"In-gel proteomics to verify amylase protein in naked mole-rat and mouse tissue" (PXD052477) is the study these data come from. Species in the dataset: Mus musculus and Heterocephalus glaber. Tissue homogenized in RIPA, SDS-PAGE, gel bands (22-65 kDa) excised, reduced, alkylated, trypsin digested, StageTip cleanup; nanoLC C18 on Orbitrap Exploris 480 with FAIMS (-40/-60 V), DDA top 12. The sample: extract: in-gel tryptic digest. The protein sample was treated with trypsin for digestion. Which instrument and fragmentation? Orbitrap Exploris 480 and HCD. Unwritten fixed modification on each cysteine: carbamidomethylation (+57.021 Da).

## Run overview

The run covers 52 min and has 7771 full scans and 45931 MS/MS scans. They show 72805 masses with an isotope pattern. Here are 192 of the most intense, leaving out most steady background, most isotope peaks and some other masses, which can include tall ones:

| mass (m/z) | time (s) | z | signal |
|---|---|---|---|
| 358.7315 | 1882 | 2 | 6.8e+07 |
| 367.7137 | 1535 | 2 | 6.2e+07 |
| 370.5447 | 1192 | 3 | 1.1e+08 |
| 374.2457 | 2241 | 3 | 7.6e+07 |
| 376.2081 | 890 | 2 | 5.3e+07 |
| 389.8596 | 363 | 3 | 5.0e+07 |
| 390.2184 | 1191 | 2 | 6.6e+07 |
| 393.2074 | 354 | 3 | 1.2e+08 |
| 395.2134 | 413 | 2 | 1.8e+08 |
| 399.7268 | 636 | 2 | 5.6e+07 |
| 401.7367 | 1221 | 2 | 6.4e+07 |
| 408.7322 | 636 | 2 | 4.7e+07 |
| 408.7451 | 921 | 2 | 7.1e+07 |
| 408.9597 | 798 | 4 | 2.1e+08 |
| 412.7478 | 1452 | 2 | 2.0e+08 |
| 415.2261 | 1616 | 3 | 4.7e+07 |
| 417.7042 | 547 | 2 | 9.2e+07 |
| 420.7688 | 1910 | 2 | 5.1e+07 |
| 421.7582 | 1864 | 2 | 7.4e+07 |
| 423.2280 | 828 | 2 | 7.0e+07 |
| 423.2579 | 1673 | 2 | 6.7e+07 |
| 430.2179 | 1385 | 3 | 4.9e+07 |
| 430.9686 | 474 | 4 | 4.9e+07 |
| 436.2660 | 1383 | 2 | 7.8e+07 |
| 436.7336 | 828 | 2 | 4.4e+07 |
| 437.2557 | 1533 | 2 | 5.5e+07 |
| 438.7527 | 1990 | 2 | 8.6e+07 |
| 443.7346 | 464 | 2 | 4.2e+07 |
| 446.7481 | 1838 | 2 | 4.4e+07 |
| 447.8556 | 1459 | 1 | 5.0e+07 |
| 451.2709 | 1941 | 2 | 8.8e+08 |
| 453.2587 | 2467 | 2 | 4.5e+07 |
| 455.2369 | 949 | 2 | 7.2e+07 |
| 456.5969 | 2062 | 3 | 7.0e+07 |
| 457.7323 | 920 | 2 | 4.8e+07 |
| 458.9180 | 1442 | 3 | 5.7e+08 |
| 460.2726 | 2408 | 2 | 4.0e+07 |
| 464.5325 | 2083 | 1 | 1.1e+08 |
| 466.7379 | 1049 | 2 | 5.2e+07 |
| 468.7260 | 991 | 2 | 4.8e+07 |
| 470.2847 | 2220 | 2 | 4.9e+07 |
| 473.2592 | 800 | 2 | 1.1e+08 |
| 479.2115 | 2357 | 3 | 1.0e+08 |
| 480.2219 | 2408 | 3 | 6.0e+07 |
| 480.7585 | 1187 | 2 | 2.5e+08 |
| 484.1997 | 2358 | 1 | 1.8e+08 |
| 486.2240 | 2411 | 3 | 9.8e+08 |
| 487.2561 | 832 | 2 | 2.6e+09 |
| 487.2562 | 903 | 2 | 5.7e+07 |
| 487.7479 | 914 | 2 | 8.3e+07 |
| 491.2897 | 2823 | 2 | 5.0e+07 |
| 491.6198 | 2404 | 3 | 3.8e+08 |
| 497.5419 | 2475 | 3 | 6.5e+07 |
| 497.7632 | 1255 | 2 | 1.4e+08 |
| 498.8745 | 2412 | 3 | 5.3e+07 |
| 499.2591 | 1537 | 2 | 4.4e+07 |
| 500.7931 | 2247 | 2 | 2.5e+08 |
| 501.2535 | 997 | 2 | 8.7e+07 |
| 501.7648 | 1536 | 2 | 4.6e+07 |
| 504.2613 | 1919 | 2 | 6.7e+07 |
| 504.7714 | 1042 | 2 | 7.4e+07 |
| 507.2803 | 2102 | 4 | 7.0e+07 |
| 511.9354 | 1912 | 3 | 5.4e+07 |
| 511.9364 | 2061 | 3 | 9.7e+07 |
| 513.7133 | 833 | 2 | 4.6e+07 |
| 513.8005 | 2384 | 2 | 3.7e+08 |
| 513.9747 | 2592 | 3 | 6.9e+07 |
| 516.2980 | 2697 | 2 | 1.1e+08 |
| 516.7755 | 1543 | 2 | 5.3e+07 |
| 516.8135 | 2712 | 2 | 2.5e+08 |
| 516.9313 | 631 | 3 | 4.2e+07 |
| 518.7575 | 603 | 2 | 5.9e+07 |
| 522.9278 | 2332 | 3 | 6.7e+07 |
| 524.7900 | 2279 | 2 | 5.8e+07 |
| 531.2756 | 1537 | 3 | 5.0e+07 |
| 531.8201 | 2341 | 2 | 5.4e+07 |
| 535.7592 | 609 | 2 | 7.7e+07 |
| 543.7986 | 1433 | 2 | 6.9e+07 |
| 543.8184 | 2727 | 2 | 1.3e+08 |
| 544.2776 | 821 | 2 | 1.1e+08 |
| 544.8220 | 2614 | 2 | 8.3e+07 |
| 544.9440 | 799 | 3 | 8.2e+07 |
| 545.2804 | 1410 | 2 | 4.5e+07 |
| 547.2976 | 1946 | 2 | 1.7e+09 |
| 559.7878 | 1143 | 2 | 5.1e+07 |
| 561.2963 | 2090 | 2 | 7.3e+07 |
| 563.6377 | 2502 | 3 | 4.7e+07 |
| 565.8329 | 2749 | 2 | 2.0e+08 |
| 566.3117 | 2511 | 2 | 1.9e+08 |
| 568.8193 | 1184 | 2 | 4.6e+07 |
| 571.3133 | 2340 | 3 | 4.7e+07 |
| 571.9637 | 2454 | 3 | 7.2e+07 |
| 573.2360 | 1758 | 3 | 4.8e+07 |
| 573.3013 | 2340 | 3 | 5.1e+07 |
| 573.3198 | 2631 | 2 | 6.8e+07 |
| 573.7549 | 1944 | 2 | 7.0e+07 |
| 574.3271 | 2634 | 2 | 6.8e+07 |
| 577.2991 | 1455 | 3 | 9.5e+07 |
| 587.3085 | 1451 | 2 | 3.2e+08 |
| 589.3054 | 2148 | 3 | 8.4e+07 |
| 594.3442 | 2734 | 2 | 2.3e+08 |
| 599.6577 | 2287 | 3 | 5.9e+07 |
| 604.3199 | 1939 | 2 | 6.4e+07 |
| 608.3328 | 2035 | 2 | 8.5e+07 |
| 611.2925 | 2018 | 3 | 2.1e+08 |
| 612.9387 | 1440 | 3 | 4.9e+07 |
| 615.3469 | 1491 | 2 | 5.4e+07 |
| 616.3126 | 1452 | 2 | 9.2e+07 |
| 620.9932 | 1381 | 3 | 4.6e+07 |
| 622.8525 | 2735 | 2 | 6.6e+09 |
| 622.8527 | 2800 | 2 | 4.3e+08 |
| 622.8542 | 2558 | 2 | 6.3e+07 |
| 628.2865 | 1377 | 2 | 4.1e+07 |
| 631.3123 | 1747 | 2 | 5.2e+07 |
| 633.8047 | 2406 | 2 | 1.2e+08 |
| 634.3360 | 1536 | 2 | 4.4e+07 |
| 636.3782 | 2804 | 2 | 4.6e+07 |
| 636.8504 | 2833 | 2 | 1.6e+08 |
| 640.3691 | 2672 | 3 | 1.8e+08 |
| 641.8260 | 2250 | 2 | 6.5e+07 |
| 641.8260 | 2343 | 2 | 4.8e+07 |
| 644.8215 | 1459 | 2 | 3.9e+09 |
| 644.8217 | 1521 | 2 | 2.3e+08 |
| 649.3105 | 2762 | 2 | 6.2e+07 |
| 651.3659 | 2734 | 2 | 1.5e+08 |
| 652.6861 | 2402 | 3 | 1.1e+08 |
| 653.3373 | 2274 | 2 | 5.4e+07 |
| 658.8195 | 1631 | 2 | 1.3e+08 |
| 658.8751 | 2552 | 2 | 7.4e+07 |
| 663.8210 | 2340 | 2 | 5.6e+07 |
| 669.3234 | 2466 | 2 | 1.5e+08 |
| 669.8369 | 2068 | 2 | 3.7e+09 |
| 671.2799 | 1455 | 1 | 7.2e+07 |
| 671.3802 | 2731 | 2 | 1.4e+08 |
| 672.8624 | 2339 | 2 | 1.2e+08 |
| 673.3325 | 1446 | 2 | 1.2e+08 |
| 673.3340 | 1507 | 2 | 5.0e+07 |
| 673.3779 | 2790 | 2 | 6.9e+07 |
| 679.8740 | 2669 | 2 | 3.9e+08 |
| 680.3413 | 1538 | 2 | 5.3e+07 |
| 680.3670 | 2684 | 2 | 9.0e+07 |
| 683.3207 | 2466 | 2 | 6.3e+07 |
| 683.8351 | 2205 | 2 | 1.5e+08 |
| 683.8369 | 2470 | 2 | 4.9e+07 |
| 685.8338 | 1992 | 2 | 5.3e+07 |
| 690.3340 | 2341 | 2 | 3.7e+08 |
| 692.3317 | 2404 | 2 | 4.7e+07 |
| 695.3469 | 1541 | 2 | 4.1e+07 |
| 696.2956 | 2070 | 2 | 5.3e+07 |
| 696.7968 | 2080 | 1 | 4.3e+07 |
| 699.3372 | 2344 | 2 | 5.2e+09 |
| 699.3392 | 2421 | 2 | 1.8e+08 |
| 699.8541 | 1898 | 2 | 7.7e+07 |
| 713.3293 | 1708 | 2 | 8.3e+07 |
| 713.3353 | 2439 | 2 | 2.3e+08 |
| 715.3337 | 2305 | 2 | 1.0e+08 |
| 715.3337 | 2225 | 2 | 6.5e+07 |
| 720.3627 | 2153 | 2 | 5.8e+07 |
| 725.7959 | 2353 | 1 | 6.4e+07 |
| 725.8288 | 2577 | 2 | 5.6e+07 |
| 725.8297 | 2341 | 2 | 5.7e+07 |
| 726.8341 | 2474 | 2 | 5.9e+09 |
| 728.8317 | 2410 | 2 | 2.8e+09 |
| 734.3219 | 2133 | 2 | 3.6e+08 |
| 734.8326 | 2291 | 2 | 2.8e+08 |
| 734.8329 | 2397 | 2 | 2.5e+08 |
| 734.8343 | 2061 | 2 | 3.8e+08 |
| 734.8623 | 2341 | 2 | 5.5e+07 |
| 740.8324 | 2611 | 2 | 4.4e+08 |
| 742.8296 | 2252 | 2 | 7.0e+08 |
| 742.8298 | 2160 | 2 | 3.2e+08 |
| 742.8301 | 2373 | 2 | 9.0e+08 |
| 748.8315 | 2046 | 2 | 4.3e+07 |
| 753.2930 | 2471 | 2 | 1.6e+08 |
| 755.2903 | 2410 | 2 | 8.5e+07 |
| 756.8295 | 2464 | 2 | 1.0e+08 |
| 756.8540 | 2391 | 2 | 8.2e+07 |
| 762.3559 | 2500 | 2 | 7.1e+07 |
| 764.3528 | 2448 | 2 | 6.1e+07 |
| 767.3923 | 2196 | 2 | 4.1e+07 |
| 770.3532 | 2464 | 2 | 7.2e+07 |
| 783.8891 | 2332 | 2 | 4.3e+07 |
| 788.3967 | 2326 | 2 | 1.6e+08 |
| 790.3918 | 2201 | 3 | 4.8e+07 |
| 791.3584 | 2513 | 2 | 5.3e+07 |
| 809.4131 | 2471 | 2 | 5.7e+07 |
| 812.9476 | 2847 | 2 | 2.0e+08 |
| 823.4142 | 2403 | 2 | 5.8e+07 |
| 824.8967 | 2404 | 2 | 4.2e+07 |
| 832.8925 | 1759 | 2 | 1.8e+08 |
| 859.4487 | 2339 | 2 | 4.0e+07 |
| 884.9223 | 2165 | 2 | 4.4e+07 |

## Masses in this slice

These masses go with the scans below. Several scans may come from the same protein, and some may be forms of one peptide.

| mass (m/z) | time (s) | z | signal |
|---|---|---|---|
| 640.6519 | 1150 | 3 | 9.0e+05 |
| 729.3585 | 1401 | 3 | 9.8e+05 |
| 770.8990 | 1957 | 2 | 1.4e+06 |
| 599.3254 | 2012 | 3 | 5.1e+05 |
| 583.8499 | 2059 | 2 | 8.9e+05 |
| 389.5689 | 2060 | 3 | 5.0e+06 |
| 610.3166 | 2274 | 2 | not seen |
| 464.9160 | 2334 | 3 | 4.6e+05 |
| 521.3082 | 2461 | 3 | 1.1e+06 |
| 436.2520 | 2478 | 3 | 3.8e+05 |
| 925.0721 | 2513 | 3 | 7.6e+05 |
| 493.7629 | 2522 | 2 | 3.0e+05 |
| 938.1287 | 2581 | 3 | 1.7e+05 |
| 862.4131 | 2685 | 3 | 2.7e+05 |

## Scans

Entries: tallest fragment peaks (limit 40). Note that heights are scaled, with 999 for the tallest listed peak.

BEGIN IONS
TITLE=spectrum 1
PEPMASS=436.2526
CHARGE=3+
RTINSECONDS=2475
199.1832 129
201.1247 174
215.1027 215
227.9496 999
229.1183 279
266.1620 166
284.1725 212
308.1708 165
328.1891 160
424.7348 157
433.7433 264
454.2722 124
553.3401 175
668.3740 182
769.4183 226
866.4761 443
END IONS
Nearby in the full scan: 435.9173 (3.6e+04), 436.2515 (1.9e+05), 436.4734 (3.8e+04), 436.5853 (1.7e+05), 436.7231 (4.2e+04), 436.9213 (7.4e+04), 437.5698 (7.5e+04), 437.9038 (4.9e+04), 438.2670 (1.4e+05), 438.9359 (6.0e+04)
Peptide matches:
- VDLLPTDVGLHK, probability 99%
Labelled peaks:
ion	m/z
y8	866.48
internal DL	229.12
y8^2	433.74
y7	769.42
b2	215.10
y2	284.17
y6	668.37
y5	553.34
internal DL-28	201.12
y2-18	266.16
internal GLH	308.17
b3	328.19
y8-18^2	424.73
y4	454.27

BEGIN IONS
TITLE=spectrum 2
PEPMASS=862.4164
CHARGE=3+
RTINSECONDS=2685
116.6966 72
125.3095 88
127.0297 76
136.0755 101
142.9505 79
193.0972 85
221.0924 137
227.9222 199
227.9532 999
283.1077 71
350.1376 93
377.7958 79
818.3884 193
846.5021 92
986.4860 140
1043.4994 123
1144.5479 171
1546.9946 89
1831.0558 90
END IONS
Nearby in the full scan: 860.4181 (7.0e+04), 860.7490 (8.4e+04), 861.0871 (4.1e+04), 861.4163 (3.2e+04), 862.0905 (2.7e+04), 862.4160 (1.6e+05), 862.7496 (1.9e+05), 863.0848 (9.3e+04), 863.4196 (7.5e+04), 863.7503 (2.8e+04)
Peptide matches:
- GYEASVDTLTFSAVTGPAPSEEAGTK, probability 60%
Labelled peaks:
ion	m/z
y8	818.39
y12	1144.55
y10	986.49
b2	221.09
y11	1043.50
imm(Y)	136.08
b3	350.14
a2	193.10

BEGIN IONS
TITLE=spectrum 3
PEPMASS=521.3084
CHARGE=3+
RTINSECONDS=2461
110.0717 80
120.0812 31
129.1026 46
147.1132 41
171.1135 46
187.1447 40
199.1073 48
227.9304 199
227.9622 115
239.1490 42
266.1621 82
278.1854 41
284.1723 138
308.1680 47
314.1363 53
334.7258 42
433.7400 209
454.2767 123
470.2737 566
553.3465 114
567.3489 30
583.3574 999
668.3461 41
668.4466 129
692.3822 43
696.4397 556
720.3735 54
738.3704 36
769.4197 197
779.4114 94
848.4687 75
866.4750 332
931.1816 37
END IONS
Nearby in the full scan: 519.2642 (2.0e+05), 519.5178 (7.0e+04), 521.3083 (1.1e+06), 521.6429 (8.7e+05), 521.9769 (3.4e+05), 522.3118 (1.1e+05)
Relative to scan 1, the neutral mass is about 255.17 Da heavier. The peaks in common include scan 1's y2, y4, y5, y7, y8 and y8^2. Moved by the same mass: that scan's b2 to 470.27 (b4 here), b3 to 583.36 (b5 here).
Peptide matches:
- VRVDLLPTDVGLHK, probability 99%
Labelled peaks:
ion	m/z
b5	583.36
b4	470.27
b6	696.44
y8	866.48
y8^2	433.74
y7	769.42
y2	284.17
a6	668.45
y4	454.28
y5	553.35
y2-18	266.16
imm(H)	110.07
y8-18	848.47
internal PTD	314.14
internal PT	199.11
y1-18	129.10
internal GL	171.11
b2-17	239.15
y1	147.11

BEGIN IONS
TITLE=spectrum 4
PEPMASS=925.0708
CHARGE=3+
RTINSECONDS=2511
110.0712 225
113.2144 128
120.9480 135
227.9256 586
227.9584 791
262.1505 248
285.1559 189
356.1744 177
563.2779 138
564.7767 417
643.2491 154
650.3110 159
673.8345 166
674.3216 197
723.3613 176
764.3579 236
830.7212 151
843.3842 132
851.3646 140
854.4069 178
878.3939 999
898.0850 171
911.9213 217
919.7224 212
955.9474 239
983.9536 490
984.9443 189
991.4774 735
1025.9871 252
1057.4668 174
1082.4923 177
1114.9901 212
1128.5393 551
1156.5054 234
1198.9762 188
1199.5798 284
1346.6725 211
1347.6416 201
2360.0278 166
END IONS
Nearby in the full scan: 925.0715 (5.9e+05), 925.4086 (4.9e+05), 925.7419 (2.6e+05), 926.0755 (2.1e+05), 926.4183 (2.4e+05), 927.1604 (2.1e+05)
Peptide matches:
- VGQNM[Oxidation]NM[Oxidation]GSDFDVFAHINNSTAESR, probability 99%
Labelled peaks:
ion	m/z
y8	878.39
y9	991.48
y10	1128.54
y18^2	983.95
y10^2	564.78
y11	1199.58
y2	262.15
y7	764.36
b21^2	1156.51
imm(H)	110.07
y16^2	911.92
b3	285.16
y15^2	854.41
internal FAH	356.17
y13^2	723.36
y19^2	1057.47
y12^2	673.83
y6	650.31
b6-17	643.25
y5	563.28

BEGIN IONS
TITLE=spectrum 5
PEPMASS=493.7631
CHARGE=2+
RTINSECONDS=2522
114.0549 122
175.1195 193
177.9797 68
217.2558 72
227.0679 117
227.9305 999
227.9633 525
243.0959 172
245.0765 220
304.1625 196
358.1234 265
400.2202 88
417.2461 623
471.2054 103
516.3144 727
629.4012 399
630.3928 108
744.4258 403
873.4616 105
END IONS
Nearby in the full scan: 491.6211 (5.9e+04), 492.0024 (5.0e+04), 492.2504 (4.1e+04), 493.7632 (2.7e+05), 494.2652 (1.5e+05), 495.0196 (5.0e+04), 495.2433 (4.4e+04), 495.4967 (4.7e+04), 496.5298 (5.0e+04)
Peptide matches:
- [Acetyl]-AEDLVLER, probability 99%
Labelled peaks:
ion	m/z
y4	516.31
y3	417.25
y6	744.43
y5	629.40
b3	358.12
internal ED	245.08
y2	304.16
y1	175.12
b2	243.10
b1	114.05
internal ED-18	227.07
y7	873.46
b4	471.21
y3-17	400.22

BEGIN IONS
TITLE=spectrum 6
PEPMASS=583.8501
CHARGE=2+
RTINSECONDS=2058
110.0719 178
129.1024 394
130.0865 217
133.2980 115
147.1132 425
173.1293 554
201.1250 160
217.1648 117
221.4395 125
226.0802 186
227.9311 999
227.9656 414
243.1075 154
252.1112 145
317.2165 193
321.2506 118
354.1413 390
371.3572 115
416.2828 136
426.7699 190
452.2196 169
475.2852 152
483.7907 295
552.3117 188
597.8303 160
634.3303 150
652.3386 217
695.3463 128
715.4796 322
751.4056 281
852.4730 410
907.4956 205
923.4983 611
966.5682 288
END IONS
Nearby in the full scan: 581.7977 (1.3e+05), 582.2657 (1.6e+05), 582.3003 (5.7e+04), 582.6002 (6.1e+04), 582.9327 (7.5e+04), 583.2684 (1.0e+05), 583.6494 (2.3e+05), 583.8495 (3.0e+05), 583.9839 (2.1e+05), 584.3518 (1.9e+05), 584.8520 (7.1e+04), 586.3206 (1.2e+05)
Peptide matches:
- SINHSLVVGLK, probability 99%
Labelled peaks:
ion	m/z
a2	173.13
y1	147.11
y1-18	129.10
y7	715.48
y9^2	483.79
y9	966.57
b7	751.41
b6	652.34
y1-17	130.09
b9	907.50
y3	317.22
y8^2	426.77
imm(H)	110.07
b4	452.22
b2	201.13
y9-17^2	475.29
b6-18	634.33
y4	416.28

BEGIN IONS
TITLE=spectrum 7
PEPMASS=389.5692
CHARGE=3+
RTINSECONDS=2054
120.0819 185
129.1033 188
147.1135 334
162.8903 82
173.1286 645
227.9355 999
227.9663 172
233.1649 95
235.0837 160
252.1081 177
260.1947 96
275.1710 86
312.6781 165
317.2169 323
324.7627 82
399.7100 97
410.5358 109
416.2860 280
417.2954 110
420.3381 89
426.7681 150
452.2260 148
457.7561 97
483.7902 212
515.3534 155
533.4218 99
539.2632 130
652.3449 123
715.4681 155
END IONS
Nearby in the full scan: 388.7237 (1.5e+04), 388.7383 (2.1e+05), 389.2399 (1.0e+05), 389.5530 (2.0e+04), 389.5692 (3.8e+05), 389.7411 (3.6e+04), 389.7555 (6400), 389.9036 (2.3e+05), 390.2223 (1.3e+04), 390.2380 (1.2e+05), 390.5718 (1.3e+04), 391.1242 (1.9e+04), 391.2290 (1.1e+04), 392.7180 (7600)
The same neutral mass as scan 6, in a different charge state and at about the same time. Recurring here: that scan's b4, b6, y1, y3, y4, y7, y8^2 and y9^2.
Peptide matches:
- SINHSLVVGLK, probability 99%
Labelled peaks:
ion	m/z
a2	173.13
y1	147.11
y3	317.22
y4	416.29
y9^2	483.79
y1-18	129.10
internal NH	252.11
y7	715.47
y5	515.35
y8^2	426.77
b4	452.23
b5	539.26
b6	652.34
y2	260.19

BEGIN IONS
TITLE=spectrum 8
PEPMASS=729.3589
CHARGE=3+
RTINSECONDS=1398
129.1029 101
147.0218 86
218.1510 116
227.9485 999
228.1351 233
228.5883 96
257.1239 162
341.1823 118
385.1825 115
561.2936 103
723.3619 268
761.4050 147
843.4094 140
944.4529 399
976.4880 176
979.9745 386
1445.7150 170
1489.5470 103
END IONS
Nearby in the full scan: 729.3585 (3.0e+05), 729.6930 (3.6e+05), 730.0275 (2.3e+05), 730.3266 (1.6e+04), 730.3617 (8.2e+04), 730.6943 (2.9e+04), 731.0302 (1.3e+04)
Peptide matches:
- GAVAGQQEPDKESGATVDEVAK, probability 90%
Labelled peaks:
ion	m/z
y18^2	944.45
y19^2	979.97
y14^2	723.36
b3	228.14
y10	976.49
y14	1445.72
internal QQ	257.12
y7	761.41
y16-17^2	843.41
internal PDK	341.18
y2	218.15
internal AGQQ	385.18
y5	561.29
y1-18	129.10

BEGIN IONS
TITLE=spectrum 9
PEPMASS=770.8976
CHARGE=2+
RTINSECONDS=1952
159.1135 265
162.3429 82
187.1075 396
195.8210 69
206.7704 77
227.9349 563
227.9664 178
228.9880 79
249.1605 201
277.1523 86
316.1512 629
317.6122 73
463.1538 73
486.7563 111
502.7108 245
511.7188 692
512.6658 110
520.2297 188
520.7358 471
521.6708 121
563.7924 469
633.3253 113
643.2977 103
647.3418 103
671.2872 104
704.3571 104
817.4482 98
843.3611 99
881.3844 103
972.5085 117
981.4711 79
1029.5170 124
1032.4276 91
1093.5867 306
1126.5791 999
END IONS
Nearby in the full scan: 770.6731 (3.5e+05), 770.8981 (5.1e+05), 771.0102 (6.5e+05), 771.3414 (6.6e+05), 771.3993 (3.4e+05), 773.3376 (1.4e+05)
Peptide matches:
- SVEVPGPVESGEQVK, probability 99%
Labelled peaks:
ion	m/z
y11	1126.58
b3	316.15
y11^2	563.79
b2	187.11
a2	159.11
y10	1029.52
y9	972.51
y9^2	486.76
y6	647.34
b10	981.47

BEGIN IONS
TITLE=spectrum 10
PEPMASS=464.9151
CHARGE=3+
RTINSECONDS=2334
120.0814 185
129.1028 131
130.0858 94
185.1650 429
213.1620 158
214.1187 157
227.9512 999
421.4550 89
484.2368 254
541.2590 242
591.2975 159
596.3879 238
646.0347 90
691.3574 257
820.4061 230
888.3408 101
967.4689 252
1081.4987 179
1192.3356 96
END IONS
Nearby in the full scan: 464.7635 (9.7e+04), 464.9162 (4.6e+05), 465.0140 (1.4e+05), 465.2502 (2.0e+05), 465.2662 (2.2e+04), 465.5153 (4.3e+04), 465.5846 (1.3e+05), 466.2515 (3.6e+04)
Peptide matches:
- LVVNFECDRLK, probability 99%
Labelled peaks:
ion	m/z
a2	185.17
y5	691.36
y7^2	484.24
y7	967.47
y8^2	541.26
y6	820.41
imm(F)	120.08
y8	1081.50
b2	213.16
internal VN	214.12
y1-18	129.10
y1-17	130.09

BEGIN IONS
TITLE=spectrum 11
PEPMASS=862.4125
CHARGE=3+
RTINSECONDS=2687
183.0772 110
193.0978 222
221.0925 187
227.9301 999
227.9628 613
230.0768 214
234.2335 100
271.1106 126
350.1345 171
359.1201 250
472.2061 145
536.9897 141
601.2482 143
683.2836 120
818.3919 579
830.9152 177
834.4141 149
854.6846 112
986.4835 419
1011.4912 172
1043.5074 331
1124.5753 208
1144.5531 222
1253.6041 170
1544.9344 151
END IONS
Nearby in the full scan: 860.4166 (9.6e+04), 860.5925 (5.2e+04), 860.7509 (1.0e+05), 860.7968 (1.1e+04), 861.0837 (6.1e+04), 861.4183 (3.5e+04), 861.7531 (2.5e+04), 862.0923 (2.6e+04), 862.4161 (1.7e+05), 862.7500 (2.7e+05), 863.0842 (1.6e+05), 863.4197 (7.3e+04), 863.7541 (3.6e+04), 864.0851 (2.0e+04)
Peptide matches:
- GYEASVDTLTFSAVTGPAPSEEAGTK, probability 60%
Labelled peaks:
ion	m/z
y8	818.39
y10	986.48
y11	1043.51
a2	193.10
y12	1144.55
b2	221.09
b3	350.13

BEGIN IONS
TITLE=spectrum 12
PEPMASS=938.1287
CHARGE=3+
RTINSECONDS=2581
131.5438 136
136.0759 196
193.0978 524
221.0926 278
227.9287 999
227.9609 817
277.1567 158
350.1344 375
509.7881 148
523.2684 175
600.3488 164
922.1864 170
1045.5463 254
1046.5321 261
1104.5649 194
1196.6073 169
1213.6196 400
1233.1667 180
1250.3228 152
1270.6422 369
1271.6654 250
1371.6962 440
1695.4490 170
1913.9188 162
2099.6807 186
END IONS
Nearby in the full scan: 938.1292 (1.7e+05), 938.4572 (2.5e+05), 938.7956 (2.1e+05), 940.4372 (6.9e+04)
Peptide matches:
- GYEASVDTLTFSAVTGPAPSEEAGTKAR, probability 90%
Labelled peaks:
ion	m/z
a2	193.10
y14	1371.70
y12	1213.62
b3	350.13
y13	1270.64
b2	221.09
imm(Y)	136.08
y10^2	523.27
y24^2	1196.61

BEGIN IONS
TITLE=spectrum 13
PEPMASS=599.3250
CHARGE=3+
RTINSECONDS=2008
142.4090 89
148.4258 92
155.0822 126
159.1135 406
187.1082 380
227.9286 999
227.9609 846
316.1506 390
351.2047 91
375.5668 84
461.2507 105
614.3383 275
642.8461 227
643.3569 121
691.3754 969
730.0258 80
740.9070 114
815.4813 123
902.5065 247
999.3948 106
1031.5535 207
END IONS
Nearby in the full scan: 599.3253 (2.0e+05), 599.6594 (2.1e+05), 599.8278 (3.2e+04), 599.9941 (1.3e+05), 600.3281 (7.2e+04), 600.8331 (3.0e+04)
Against scan 9, this peptide measures about 255.17 Da heavier. Shared peaks include scan 9's b2 and b3. Moved by the same mass, divided by the ion's charge: that scan's y6 to 902.51 (y8 here), y9^2 to 614.34 (y11^2 here), y11^2 to 691.38 (y13^2 here).
Peptide matches:
- SVEVPGPVESGEQVKVR, probability 99%
Labelled peaks:
ion	m/z
y13^2	691.38
a2	159.11
b3	316.15
b2	187.11
y11^2	614.34
y8	902.51
y12^2	642.85
y9	1031.55
internal PG	155.08
y7	815.48
y14^2	740.91
internal VPGP	351.20

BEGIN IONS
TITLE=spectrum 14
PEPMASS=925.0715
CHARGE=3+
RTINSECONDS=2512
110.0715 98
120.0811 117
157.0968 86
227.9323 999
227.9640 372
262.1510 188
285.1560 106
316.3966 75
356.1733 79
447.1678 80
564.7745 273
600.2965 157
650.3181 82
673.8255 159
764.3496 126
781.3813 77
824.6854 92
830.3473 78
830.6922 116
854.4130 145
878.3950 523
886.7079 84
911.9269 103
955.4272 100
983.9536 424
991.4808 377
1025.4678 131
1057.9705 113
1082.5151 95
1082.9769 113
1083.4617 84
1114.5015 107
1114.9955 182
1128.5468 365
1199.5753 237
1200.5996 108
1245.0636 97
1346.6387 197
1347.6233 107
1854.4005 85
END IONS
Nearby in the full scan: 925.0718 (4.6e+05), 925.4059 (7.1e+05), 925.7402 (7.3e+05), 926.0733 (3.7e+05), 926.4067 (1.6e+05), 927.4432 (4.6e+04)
The same precursor as scan 4 and at about the same time. Shared peaks include scan 4's y9, y10, y10^2, y11, y12^2, y15^2, y16^2 and y18^2.
Peptide matches:
- VGQNM[Oxidation]NM[Oxidation]GSDFDVFAHINNSTAESR, probability 99%
Labelled peaks:
ion	m/z
y8	878.40
y18^2	983.95
y9	991.48
y10	1128.55
y10^2	564.77
y11	1199.58
y12	1346.64
y2	262.15
y20^2 13C	1115.00
y12^2	673.83
y11^2	600.30
y15^2	854.41
y7	764.35
imm(F)	120.08
y20^2	1114.50
b3	285.16
y16^2	911.93
y17^2	955.43
imm(H)	110.07
b2	157.10
y6	650.32
internal GQNM[Oxidation]	447.17
internal FAH	356.17

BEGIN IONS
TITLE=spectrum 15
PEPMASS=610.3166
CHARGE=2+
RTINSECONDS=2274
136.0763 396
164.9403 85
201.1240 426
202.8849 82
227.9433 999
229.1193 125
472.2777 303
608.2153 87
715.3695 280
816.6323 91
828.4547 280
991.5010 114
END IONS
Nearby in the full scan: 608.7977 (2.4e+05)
Peptide matches:
- DLYLENPEVK, probability 90%
Labelled peaks:
ion	m/z
a2	201.12
imm(Y)	136.08
y4	472.28
y7	828.45
y6	715.37
b2	229.12
y8	991.50

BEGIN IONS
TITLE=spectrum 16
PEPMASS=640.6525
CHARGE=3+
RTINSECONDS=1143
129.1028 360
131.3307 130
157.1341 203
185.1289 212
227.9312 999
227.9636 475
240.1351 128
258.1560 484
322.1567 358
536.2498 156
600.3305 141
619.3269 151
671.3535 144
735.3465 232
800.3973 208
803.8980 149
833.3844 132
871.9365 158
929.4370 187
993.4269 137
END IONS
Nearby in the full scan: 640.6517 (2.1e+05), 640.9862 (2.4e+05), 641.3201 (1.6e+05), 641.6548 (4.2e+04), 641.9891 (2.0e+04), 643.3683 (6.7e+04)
Peptide matches:
- LAEKEEVKEEAQVDM[Oxidation]R, probability 90%
Labelled peaks:
ion	m/z
y2-64	258.16
y2	322.16
y6	735.35
b2	185.13
a2	157.13
y8-64	929.44
y4	536.25
y13^2	803.90
y8	993.43

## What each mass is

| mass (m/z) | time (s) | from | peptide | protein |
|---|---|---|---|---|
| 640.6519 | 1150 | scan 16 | LAEKEEVKEEAQVDM[Oxidation]R | Protein-glutamine gamma-glutamyltransferase 2 (G5B816) |
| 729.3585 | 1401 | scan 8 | GAVAGQQEPDKESGATVDEVAK | METAP2 |
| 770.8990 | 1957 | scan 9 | SVEVPGPVESGEQVK | Protein-glutamine gamma-glutamyltransferase 2 (G5B816) |
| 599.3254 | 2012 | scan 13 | SVEVPGPVESGEQVKVR | Protein-glutamine gamma-glutamyltransferase 2 (G5B816) |
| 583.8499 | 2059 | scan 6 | SINHSLVVGLK | Protein-glutamine gamma-glutamyltransferase 2 (G5B816) |
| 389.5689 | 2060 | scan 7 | SINHSLVVGLK | Protein-glutamine gamma-glutamyltransferase 2 (G5B816) |
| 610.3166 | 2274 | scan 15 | DLYLENPEVK | Protein-glutamine gamma-glutamyltransferase 2 (G5B816) |
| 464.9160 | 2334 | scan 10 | LVVNFECDRLK | Protein-glutamine gamma-glutamyltransferase 2 (G5B816) |
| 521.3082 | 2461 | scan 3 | VRVDLLPTDVGLHK | Protein-glutamine gamma-glutamyltransferase 2 (G5B816) |
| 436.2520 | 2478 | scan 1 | VDLLPTDVGLHK | Protein-glutamine gamma-glutamyltransferase 2 (G5B816) |
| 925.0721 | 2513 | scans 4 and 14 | VGQNM[Oxidation]NM[Oxidation]GSDFDVFAHINNSTAESR | Protein-glutamine gamma-glutamyltransferase 2 (G5B816) |
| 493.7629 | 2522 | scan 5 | [Acetyl]-AEDLVLER | Protein-glutamine gamma-glutamyltransferase 2 (G5B816) |
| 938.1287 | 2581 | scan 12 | GYEASVDTLTFSAVTGPAPSEEAGTKAR | Protein-glutamine gamma-glutamyltransferase 2 (G5B816) |
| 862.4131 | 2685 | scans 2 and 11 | GYEASVDTLTFSAVTGPAPSEEAGTK (uncertain) | Protein-glutamine gamma-glutamyltransferase 2 (G5B816), if the peptide is right |

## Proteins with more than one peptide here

- Scans 1, 3, 4, 5, 6, 7, 9, 10, 12, 13, 14, 15 and 16: 11 peptides of Protein-glutamine gamma-glutamyltransferase 2 (GW7_21241, G5B816, Heterocephalus glaber). These scans cover residues 2-9, 49-76, 420-430, 470-485, 488-512, 590-599 and 644-683 of its 696 residues. Scans 2 and 11 may belong here too.